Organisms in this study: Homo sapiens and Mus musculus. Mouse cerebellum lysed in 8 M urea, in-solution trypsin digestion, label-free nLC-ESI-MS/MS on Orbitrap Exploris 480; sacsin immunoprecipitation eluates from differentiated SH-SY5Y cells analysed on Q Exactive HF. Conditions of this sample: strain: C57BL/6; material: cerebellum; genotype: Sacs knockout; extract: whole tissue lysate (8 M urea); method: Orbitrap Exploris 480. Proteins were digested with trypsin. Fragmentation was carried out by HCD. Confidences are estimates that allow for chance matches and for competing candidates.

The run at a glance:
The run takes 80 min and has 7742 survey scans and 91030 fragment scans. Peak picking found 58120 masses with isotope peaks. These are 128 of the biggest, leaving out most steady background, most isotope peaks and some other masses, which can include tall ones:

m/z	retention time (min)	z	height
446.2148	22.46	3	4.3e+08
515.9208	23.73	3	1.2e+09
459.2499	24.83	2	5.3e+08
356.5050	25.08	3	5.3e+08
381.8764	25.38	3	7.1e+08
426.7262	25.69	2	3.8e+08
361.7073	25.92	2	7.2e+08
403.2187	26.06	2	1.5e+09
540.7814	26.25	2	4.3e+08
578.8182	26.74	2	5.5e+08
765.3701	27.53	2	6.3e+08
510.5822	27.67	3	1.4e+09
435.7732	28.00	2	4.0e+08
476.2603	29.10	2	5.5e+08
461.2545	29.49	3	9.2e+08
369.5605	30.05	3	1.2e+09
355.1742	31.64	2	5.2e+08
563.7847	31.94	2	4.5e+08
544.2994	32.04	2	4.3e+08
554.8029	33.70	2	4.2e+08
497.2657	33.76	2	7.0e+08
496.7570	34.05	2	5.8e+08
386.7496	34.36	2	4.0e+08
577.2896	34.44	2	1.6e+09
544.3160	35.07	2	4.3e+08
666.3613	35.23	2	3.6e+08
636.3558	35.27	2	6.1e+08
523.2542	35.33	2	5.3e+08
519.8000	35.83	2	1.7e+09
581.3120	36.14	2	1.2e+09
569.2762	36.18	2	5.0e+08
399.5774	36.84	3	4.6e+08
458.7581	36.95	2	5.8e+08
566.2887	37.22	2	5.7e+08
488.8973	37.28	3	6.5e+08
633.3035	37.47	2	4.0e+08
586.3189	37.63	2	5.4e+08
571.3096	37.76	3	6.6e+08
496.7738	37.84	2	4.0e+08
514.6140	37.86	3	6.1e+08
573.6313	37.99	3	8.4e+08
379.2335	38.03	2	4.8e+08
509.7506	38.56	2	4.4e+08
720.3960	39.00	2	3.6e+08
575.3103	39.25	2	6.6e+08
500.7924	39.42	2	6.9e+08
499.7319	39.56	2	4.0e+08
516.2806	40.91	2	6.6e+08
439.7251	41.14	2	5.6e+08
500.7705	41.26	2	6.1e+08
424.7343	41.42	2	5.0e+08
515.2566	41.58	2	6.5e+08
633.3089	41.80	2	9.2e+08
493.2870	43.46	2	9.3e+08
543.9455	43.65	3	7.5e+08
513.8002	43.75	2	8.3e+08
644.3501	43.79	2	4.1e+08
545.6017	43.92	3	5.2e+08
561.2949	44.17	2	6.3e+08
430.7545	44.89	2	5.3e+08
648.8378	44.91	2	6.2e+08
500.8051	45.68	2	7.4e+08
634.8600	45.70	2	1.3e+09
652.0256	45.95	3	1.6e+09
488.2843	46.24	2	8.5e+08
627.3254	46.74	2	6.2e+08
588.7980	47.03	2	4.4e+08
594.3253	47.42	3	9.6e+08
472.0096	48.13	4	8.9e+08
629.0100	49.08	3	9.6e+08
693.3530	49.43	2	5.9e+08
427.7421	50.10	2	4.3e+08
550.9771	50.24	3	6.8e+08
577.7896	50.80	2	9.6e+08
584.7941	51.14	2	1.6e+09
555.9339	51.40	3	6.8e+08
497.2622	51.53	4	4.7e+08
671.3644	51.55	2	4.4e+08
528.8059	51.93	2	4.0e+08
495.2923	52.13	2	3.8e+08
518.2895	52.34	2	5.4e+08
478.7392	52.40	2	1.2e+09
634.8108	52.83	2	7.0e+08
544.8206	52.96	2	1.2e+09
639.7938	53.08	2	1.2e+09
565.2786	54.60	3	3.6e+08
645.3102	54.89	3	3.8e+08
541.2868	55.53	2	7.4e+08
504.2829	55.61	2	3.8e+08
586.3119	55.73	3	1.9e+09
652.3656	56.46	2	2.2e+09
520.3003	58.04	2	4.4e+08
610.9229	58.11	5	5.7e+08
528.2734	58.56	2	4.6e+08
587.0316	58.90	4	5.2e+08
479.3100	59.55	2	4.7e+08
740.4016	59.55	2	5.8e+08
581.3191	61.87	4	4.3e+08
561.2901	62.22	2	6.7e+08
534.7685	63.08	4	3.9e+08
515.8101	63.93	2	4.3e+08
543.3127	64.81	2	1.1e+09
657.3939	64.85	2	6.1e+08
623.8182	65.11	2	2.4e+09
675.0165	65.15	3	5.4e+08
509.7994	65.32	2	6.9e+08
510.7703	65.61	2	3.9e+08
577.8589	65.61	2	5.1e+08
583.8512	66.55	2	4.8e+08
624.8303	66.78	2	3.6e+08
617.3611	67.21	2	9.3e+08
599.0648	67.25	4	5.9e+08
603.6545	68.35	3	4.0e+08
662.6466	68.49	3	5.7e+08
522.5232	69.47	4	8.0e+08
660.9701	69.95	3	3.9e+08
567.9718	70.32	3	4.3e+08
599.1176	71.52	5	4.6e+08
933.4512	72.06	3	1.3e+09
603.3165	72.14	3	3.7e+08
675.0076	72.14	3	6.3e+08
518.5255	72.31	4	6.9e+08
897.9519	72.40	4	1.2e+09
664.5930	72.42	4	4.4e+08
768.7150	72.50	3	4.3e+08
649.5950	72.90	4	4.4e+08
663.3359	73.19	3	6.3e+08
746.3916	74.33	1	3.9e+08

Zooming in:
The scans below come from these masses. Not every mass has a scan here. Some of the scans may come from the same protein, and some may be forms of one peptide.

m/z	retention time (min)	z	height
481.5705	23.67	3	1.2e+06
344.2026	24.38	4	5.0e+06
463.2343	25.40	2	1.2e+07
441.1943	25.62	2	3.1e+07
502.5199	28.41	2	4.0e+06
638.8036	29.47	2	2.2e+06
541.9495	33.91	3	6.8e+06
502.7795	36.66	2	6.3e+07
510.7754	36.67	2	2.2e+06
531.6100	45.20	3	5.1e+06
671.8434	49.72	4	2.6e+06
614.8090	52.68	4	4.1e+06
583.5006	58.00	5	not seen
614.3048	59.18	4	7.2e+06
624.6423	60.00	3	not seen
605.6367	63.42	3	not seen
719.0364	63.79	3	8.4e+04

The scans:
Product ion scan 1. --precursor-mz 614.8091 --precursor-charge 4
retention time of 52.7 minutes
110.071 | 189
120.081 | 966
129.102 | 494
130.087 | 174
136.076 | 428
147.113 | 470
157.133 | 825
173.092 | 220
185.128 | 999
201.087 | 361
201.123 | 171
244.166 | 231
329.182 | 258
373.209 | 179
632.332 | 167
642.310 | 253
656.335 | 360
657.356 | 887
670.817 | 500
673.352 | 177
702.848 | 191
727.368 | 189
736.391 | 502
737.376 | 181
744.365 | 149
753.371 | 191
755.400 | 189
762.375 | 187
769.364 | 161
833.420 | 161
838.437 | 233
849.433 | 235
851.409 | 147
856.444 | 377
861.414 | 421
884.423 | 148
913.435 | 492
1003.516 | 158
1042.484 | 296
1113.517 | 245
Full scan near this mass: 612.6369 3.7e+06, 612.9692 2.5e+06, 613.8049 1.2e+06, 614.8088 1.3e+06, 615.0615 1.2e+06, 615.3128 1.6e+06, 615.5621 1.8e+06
Peptide call: RLAAEDVTFIGPDTHAIQAMGDK 90%
Assignments: 147.113 -> y(1) | 762.375 -> y(7) | 833.420 -> y(8) | 642.310 -> y(12)++ | 670.817 -> y(13)++ | 727.368 -> y(14)++ | 851.409 -> y(16)++ | 656.335 -> b(6) | 755.400 -> b(7) | 856.444 -> b(8) | 1003.516 -> b(9) | 129.102 -> y(1)-H2O | 130.087 -> y(1)-NH3 | 744.365 -> y(7)-H2O | 838.437 -> b(8)-H2O | 110.071 -> immonium H | 120.081 -> immonium F

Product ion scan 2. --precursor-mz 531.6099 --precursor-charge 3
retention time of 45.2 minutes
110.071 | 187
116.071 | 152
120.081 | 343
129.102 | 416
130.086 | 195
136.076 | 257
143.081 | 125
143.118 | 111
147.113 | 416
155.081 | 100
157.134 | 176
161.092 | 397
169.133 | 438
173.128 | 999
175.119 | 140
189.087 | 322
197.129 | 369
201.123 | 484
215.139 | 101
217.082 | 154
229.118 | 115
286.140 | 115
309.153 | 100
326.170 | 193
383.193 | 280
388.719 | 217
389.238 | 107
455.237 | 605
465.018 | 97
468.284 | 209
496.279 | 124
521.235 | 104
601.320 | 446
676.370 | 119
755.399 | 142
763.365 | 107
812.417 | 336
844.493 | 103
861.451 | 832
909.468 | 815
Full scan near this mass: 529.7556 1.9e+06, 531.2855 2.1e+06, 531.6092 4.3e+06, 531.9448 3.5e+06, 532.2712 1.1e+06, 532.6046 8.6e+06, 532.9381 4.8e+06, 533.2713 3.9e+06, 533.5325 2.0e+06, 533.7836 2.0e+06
Peptide call: TSPVEGLPGT[Dehydrated]APDLEK 85%; or something else 15%
Assignments: 147.113 -> y(1) | 389.238 -> y(3) | 601.320 -> y(5) | 755.399 -> y(7) | 812.417 -> y(8) | 909.468 -> y(9) | 455.237 -> y(9)++ | 189.087 -> b(2) | 286.140 -> b(3) | 129.102 -> y(1)-H2O | 130.086 -> y(1)-NH3 | 161.092 -> a(2) | 309.153 -> internal-PGT[Dehydrated]A | 326.170 -> internal-PVE | 383.193 -> internal-PVEG | 496.279 -> internal-PVEGL | 521.235 -> internal-PGT[Dehydrated]APD

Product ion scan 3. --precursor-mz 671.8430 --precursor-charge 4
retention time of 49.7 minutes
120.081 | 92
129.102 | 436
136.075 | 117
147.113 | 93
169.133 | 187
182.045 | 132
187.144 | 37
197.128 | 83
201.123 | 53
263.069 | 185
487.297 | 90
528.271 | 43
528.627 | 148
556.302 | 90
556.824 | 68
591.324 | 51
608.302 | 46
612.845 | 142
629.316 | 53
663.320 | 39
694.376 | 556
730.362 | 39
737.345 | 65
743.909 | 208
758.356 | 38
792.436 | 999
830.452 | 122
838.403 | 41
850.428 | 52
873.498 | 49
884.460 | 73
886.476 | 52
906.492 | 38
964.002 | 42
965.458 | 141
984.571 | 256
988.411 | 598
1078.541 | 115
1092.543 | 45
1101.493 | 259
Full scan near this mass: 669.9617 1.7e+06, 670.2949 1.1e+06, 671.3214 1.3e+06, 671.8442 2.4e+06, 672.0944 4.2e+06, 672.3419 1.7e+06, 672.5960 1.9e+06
Peptide call: RAWNTEDDLPVYLARPGSAAQTPR 99%
Assignments: 884.460 -> y(9) | 556.302 -> y(11)++ | 612.845 -> y(12)++ | 694.376 -> y(13)++ | 743.909 -> y(14)++ | 792.436 -> y(15)++ | 528.627 -> y(15)+++ | 906.492 -> y(17)++ | 964.002 -> y(18)++ | 528.271 -> b(4) | 629.316 -> b(5) | 758.356 -> b(6) | 988.411 -> b(8) | 1101.493 -> b(9) | 1092.543 -> b(20)++ | 730.362 -> a(6) | 169.133 -> internal-PV-CO | 197.128 -> internal-PV | 136.075 -> immonium Y

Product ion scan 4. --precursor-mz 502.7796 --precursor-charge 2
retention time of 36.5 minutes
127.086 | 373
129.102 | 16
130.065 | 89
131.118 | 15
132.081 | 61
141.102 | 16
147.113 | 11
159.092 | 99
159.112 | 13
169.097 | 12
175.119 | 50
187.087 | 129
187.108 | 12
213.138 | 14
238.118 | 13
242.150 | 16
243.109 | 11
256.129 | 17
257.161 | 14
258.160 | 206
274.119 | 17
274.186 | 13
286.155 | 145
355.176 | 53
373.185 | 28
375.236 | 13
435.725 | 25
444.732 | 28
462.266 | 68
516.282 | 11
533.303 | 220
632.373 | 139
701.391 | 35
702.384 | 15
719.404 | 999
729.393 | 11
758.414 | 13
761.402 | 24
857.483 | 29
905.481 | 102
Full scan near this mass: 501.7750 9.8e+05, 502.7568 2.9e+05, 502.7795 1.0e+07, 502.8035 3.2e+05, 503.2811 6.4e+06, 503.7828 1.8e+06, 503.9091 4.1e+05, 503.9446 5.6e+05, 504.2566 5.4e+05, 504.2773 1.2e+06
Peptide call: VWSVASTVR 99%
Assignments: 175.119 -> y(1) | 274.186 -> y(2) | 375.236 -> y(3) | 462.266 -> y(4) | 533.303 -> y(5) | 632.373 -> y(6) | 719.404 -> y(7) | 905.481 -> y(8) | 286.155 -> b(2) | 373.185 -> b(3) | 257.161 -> y(2)-NH3 | 516.282 -> y(5)-NH3 | 701.391 -> y(7)-H2O | 702.384 -> y(7)-NH3 | 444.732 -> y(8)-NH3++ | 355.176 -> b(3)-H2O | 258.160 -> a(2) | 159.112 -> internal-SV-CO | 169.097 -> internal-SV-H2O | 187.108 -> internal-SV | 274.119 -> internal-WS | 159.092 -> immonium W

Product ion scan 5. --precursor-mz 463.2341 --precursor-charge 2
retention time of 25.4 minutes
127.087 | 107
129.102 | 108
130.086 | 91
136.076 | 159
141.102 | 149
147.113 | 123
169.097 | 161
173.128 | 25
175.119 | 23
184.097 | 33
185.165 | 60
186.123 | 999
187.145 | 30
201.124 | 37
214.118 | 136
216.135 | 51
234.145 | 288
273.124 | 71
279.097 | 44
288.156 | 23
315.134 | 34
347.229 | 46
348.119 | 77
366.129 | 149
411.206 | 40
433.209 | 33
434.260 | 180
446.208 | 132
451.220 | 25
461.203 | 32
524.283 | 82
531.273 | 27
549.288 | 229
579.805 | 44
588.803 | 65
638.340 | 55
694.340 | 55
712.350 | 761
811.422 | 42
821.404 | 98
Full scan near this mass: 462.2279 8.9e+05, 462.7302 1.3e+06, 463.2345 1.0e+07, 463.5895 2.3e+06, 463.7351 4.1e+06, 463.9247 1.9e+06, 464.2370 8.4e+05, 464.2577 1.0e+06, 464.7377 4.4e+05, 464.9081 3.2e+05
Peptide call: NVYDSISK 99%
Assignments: 147.113 -> y(1) | 234.145 -> y(2) | 347.229 -> y(3) | 434.260 -> y(4) | 549.288 -> y(5) | 712.350 -> y(6) | 811.422 -> y(7) | 214.118 -> b(2) | 129.102 -> y(1)-H2O | 130.086 -> y(1)-NH3 | 216.135 -> y(2)-H2O | 531.273 -> y(5)-H2O | 694.340 -> y(6)-H2O | 186.123 -> a(2) | 173.128 -> internal-SI-CO | 201.124 -> internal-SI | 279.097 -> internal-YD | 288.156 -> internal-SIS | 348.119 -> internal-YDS-H2O | 366.129 -> internal-YDS | 136.076 -> immonium Y

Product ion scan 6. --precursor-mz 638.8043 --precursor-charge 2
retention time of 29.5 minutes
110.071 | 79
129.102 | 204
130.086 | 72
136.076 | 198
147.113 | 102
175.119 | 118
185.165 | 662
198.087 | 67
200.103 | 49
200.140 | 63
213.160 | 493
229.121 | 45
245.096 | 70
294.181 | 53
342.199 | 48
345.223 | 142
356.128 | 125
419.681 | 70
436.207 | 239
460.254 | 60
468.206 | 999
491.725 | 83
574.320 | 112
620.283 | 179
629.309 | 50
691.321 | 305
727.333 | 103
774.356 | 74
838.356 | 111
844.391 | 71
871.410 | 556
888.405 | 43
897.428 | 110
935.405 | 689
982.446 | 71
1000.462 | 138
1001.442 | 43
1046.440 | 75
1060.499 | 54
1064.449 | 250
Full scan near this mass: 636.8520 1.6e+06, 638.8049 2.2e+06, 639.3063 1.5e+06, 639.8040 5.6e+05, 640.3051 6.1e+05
Peptide call: VIEPM[Oxidation]AC[Carbamidomethyl]DGLR 99%
Assignments: 175.119 -> y(1) | 345.223 -> y(3) | 460.254 -> y(4) | 620.283 -> y(5) | 691.321 -> y(6) | 838.356 -> y(7) | 419.681 -> y(7)++ | 935.405 -> y(8) | 468.206 -> y(8)++ | 1064.449 -> y(9) | 213.160 -> b(2) | 342.199 -> b(3) | 774.356 -> y(7)-CH4SO | 871.410 -> y(8)-CH4SO | 436.207 -> y(8)-CH4SO++ | 1046.440 -> y(9)-H2O | 185.165 -> a(2) | 245.096 -> internal-PM[Oxidation]

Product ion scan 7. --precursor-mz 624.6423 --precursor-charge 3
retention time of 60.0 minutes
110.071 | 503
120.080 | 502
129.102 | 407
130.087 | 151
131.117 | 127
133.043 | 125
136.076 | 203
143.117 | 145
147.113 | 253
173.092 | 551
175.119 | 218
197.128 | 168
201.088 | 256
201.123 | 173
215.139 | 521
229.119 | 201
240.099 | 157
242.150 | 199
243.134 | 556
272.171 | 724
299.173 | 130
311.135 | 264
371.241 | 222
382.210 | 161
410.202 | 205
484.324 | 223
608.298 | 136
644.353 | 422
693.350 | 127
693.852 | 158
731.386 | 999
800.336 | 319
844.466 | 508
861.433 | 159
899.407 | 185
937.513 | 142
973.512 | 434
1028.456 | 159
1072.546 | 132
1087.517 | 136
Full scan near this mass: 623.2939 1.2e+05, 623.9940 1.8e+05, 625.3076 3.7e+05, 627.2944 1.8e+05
Peptide call: EQAVEGGEVELSC[Carbamidomethyl]LVPR 99%
Assignments: 175.119 -> y(1) | 272.171 -> y(2) | 371.241 -> y(3) | 484.324 -> y(4) | 644.353 -> y(5) | 731.386 -> y(6) | 844.466 -> y(7) | 973.512 -> y(8) | 800.336 -> b(8) | 899.407 -> b(9) | 1028.456 -> b(10) | 240.099 -> b(2)-H2O | 311.135 -> b(3)-H2O | 410.202 -> b(4)-H2O | 197.128 -> internal-VP | 201.123 -> internal-LS | 215.139 -> internal-EL-CO | 229.119 -> internal-VE | 243.134 -> internal-EL | 299.173 -> internal-QAV | 133.043 -> immonium C(cam)

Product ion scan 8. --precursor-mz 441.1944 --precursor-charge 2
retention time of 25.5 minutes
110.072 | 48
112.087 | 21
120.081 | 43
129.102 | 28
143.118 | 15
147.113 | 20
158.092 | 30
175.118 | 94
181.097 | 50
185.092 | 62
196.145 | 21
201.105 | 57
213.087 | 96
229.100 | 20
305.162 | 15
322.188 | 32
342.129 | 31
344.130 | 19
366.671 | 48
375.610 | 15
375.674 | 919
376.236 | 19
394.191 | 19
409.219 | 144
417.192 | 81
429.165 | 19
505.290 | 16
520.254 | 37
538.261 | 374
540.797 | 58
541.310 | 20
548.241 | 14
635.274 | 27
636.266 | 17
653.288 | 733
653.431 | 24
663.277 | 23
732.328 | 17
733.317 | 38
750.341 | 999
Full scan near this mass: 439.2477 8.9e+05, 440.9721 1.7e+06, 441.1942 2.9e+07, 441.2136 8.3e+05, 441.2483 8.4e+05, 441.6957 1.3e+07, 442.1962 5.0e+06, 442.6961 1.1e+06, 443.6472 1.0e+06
Peptide call: MPDESFR 99%
Assignments: 175.118 -> y(1) | 322.188 -> y(2) | 409.219 -> y(3) | 538.261 -> y(4) | 653.288 -> y(5) | 750.341 -> y(6) | 375.674 -> y(6)++ | 229.100 -> b(2) | 344.130 -> b(3) | 158.092 -> y(1)-NH3 | 305.162 -> y(2)-NH3 | 520.254 -> y(4)-H2O | 635.274 -> y(5)-H2O | 636.266 -> y(5)-NH3 | 732.328 -> y(6)-H2O | 733.317 -> y(6)-NH3 | 366.671 -> y(6)-H2O++ | 201.105 -> a(2) | 185.092 -> internal-PD-CO | 213.087 -> internal-PD | 342.129 -> internal-PDE | 429.165 -> internal-PDES | 112.087 -> immonium R-NH3 | 120.081 -> immonium F

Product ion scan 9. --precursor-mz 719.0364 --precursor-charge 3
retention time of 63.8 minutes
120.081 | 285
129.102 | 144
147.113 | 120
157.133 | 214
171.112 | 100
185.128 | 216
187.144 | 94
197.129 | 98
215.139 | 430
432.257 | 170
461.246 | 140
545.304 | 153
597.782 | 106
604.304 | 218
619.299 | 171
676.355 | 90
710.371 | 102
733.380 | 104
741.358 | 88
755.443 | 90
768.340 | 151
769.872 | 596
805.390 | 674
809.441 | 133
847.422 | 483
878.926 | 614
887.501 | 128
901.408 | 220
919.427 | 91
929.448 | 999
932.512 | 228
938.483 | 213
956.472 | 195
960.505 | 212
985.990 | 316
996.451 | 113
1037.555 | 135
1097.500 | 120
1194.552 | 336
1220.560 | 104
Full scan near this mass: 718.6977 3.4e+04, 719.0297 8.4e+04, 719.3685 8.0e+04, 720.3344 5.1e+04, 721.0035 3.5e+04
Peptide call: ALITFAGMIPYRTSGDTNAR 90%
Assignments: 461.246 -> y(4) | 619.299 -> y(11)++ | 741.358 -> y(13)++ | 769.872 -> y(14)++ | 805.390 -> y(15)++ | 878.926 -> y(16)++ | 929.448 -> y(17)++ | 985.990 -> y(18)++ | 185.128 -> b(2) | 1220.560 -> y(11)-NH3 | 157.133 -> a(2) | 187.144 -> internal-IT-CO | 197.129 -> internal-IT-H2O | 215.139 -> internal-IT | 120.081 -> immonium F

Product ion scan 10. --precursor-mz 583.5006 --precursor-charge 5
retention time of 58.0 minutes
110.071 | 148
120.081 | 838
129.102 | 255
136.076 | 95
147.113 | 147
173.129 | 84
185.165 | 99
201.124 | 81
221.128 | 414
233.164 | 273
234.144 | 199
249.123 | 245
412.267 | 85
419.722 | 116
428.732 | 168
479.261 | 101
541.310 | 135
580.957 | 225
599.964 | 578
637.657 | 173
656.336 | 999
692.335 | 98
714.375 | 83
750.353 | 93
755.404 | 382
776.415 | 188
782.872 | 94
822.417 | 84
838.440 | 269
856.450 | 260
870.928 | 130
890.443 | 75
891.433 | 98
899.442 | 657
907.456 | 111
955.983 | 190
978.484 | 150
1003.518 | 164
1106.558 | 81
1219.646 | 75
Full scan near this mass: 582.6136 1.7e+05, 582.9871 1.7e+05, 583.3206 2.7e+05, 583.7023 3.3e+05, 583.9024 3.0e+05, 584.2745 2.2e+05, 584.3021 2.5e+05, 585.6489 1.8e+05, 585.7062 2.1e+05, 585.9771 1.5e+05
Compared with scan 1, this peptide measures about 457.26 Da heavier. The peaks in common include that scan's b(6), b(7), b(8), b(9) and y(1). Moved by the same mass, divided by the ion's charge: that scan's y(7) to 1219.646 (y(11) here), y(12)++ to 870.928 (y(16)++ here), y(13)++ to 899.442 (y(17)++ here), y(14)++ to 955.983 (y(18)++ here).
Peptide call: RLAAEDVTFIGPDTHAIQAMGDKIESK 99%
Assignments: 147.113 -> y(1) | 234.144 -> y(2) | 776.415 -> y(7) | 907.456 -> y(8) | 978.484 -> y(9) | 1106.558 -> y(10) | 1219.646 -> y(11) | 714.375 -> y(13)++ | 870.928 -> y(16)++ | 580.957 -> y(16)+++ | 899.442 -> y(17)++ | 599.964 -> y(17)+++ | 955.983 -> y(18)++ | 637.657 -> y(18)+++ | 412.267 -> b(4) | 541.310 -> b(5) | 656.336 -> b(6) | 755.404 -> b(7) | 856.450 -> b(8) | 428.732 -> b(8)++ | 1003.518 -> b(9) | 129.102 -> y(1)-H2O | 838.440 -> b(8)-H2O | 419.722 -> b(8)-H2O++ | 173.129 -> internal-VT-CO | 201.124 -> internal-VT | 221.128 -> internal-TF-CO | 249.123 -> internal-TF | 110.071 -> immonium H | 120.081 -> immonium F

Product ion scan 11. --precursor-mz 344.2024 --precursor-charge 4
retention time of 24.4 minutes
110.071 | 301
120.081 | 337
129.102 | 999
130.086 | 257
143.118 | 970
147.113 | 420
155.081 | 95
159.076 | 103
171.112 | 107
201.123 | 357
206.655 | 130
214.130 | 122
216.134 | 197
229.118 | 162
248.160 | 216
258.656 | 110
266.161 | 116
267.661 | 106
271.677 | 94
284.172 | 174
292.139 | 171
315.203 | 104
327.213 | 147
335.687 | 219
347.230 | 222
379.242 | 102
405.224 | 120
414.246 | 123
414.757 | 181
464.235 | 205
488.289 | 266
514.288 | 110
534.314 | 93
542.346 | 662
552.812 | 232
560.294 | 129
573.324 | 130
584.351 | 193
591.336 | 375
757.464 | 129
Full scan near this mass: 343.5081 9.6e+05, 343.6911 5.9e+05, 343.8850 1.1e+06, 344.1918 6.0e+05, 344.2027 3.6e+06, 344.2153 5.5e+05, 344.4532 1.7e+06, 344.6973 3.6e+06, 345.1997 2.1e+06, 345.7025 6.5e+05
Peptide call: GIVEFASKPAARK 99%
Assignments: 147.113 -> y(1) | 542.346 -> y(5) | 271.677 -> y(5)++ | 757.464 -> y(7) | 379.242 -> y(7)++ | 414.757 -> y(8)++ | 488.289 -> y(9)++ | 552.812 -> y(10)++ | 171.112 -> b(2) | 129.102 -> y(1)-H2O | 130.086 -> y(1)-NH3 | 327.213 -> y(6)-NH3++ | 143.118 -> a(2) | 159.076 -> internal-AS | 201.123 -> internal-VE-CO | 216.134 -> internal-SK | 229.118 -> internal-VE | 120.081 -> immonium F

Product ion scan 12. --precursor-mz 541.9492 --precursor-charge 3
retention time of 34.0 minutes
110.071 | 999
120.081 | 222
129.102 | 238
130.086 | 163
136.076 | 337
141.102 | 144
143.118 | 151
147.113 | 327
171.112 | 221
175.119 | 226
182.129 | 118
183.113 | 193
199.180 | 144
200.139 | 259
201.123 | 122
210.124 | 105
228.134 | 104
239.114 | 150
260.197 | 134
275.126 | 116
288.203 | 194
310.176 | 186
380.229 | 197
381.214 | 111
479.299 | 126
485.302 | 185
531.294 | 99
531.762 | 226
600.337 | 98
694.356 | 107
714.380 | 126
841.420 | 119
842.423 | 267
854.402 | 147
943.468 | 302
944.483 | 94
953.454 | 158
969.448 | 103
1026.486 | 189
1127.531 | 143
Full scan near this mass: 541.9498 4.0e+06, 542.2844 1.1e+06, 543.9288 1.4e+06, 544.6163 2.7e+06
Peptide call: QVVAVTGDGT[Dehydrated]NDGPALK 60%; or QVVAVTGD[Dehydrated]GTNDGPALK 20%; or something else 20%
These differ only in where the modification sits.
Assignments for the leading candidate: 147.113 -> y(1) | 260.197 -> y(2) | 485.302 -> y(5) | 600.337 -> y(6) | 714.380 -> y(7) | 1026.486 -> y(11) | 1127.531 -> y(12) | 228.134 -> b(2) | 129.102 -> y(1)-H2O | 130.086 -> y(1)-NH3 | 210.124 -> b(2)-H2O | 310.176 -> b(3)-NH3 | 380.229 -> b(4)-H2O | 381.214 -> b(4)-NH3 | 479.299 -> b(5)-H2O | 200.139 -> a(2)

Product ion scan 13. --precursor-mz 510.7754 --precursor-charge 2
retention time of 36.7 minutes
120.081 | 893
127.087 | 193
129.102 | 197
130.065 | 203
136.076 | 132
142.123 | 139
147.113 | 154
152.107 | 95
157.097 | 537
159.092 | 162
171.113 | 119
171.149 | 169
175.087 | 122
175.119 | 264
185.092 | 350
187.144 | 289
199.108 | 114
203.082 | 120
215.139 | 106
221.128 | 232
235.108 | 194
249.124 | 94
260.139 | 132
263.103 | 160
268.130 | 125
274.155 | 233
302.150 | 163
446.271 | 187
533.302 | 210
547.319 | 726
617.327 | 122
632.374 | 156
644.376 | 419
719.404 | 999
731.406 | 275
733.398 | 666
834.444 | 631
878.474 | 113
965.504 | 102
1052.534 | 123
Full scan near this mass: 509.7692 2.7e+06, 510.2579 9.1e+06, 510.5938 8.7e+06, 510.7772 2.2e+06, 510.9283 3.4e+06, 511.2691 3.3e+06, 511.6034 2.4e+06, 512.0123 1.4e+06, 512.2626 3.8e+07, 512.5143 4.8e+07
Compared with scan 4, this peptide measures about 15.99 Da heavier. Recurring here: that scan's y(1), y(5), y(6) and y(7). Moved by the same mass: that scan's b(2) to 302.150.
Peptide call: VW[Oxidation]SVASTVR 70%; or something else 30%
Assignments: 175.119 -> y(1) | 533.302 -> y(5) | 632.374 -> y(6) | 719.404 -> y(7) | 302.150 -> b(2) | 274.155 -> a(2) | 159.092 -> immonium W

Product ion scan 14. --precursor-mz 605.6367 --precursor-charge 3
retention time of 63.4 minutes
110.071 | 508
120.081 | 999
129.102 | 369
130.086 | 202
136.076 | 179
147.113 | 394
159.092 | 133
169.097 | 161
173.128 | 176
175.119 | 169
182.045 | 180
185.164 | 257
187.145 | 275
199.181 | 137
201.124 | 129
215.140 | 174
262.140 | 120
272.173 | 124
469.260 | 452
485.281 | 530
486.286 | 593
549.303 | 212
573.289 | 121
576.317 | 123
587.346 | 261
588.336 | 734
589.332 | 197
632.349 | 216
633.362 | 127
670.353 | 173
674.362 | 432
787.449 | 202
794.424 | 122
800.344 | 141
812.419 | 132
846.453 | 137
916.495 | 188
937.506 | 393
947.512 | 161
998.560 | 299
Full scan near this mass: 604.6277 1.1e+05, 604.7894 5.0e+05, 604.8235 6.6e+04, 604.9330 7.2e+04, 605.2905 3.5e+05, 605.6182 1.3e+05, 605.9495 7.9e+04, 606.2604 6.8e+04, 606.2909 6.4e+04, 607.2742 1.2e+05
Against scan 7, the neutral mass is about 57.02 Da lighter. Shared peaks include that scan's b(8), y(1) and y(2). Moved by the same mass: scan 7's y(6) to 674.362, y(7) to 787.449, y(8) to 916.495.
Peptide call: EQAVEGGEVELSCLVPR 90%
Assignments: 175.119 -> y(1) | 272.173 -> y(2) | 674.362 -> y(6) | 787.449 -> y(7) | 916.495 -> y(8) | 800.344 -> b(8)

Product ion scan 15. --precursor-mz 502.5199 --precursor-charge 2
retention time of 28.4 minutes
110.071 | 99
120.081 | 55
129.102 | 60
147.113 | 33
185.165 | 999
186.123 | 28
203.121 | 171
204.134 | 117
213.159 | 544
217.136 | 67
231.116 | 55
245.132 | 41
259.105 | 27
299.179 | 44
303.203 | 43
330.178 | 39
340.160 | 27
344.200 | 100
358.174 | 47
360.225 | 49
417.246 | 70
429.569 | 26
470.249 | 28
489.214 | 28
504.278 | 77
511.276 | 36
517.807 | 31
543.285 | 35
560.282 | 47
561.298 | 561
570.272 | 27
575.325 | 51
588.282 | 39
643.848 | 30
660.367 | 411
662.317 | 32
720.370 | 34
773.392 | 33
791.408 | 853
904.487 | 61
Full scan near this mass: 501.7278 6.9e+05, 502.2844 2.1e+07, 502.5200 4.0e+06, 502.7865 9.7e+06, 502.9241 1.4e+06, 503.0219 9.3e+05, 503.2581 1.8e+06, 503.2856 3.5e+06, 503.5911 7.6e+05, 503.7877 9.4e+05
Peptide call: unassigned
Seems to contain ions of: VIMVGSGGVGK, charge 2, m/z 502.28; its peaks: 147.113 -> y(1) | 204.134 -> y(2) | 213.159 -> b(2) | 303.203 -> y(3) | 344.200 -> b(3) | 360.225 -> y(4) | 417.246 -> y(5) | 504.278 -> y(6) | 561.298 -> y(7) | 660.367 -> y(8) | 791.408 -> y(9) | 904.487 -> y(10)

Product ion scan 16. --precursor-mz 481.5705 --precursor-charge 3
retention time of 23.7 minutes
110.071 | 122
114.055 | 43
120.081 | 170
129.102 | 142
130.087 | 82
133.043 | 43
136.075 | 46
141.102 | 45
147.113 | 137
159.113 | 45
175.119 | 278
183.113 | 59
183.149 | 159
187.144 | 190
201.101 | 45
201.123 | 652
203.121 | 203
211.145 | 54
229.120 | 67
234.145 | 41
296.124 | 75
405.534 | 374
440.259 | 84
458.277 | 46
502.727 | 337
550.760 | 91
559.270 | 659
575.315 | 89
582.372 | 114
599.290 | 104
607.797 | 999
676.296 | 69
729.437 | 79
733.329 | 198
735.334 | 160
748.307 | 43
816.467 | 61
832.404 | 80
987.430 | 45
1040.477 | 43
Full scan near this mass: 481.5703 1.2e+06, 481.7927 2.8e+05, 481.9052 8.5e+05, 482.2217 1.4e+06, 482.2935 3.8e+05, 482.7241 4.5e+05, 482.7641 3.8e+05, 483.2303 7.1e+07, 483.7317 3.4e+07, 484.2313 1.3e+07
Peptide call: DLPLGRDNGQSDR 90%
Assignments: 175.119 -> y(1) | 676.296 -> y(6) | 502.727 -> y(9)++ | 559.270 -> y(10)++ | 607.797 -> y(11)++ | 405.534 -> y(11)+++ | 229.120 -> b(2) | 987.430 -> y(9)-NH3 | 550.760 -> y(10)-NH3++ | 201.123 -> a(2) | 183.149 -> internal-LP-CO | 211.145 -> internal-LP

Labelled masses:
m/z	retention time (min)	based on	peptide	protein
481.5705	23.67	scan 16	DLPLGRDNGQSDR	Crmp1
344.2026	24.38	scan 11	GIVEFASKPAARK	Sfpq
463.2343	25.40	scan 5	NVYDSISK	Atp2b2 (or a close relative)
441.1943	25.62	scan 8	MPDESFR	Atp2b2
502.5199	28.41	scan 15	unknown	-
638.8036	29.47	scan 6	VIEPM[Oxidation]AC[Carbamidomethyl]DGLR	Atp2b2 (or a close relative)
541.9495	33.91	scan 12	QVVAVTGDGT[Dehydrated]NDGPALK (site uncertain)	Atp2b2 (or a close relative)
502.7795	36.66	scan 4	VWSVASTVR	Cadm4
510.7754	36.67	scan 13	VW[Oxidation]SVASTVR (uncertain)	Cadm4, if the peptide is right
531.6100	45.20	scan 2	TSPVEGLPGT[Dehydrated]APDLEK	Atp2b2
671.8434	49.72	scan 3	RAWNTEDDLPVYLARPGSAAQTPR	Crmp1
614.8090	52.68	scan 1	RLAAEDVTFIGPDTHAIQAMGDK	Pcca
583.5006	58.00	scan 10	RLAAEDVTFIGPDTHAIQAMGDKIESK	Pcca
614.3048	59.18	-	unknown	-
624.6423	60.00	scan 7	EQAVEGGEVELSC[Carbamidomethyl]LVPR	Cadm4
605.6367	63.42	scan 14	EQAVEGGEVELSCLVPR	Cadm4
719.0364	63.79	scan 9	ALITFAGMIPYRTSGDTNAR	Nup93

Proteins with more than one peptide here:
- Scans 1 and 10: 2 peptides of Propionyl-CoA carboxylase alpha chain, mitochondrial (Pcca, Q91ZA3). These scans cover residues 151-177 of its 724 residues.
- Scans 2, 5, 6, 8 and 12: 5 peptides of Plasma membrane calcium-transporting ATPase 2 (Atp2b2, Q9R0K7). These scans cover residues 62-77, 570-576, 615-625, 768-784 and 825-832 of its 1198 residues. 3 of the peptides could also come from a close relative.
- Scans 3 and 16: 2 peptides of Dihydropyrimidinase-related protein 1 (Crmp1, Q6P1J1). These scans cover residues 6-29 and 118-130 of its 686 residues.
- Scans 4, 7 and 14: 2 peptides of Cell adhesion molecule 4 (Cadm4, Q8R464). These scans cover residues 133-149 and 177-185 of its 388 residues. Scan 13 may belong here too.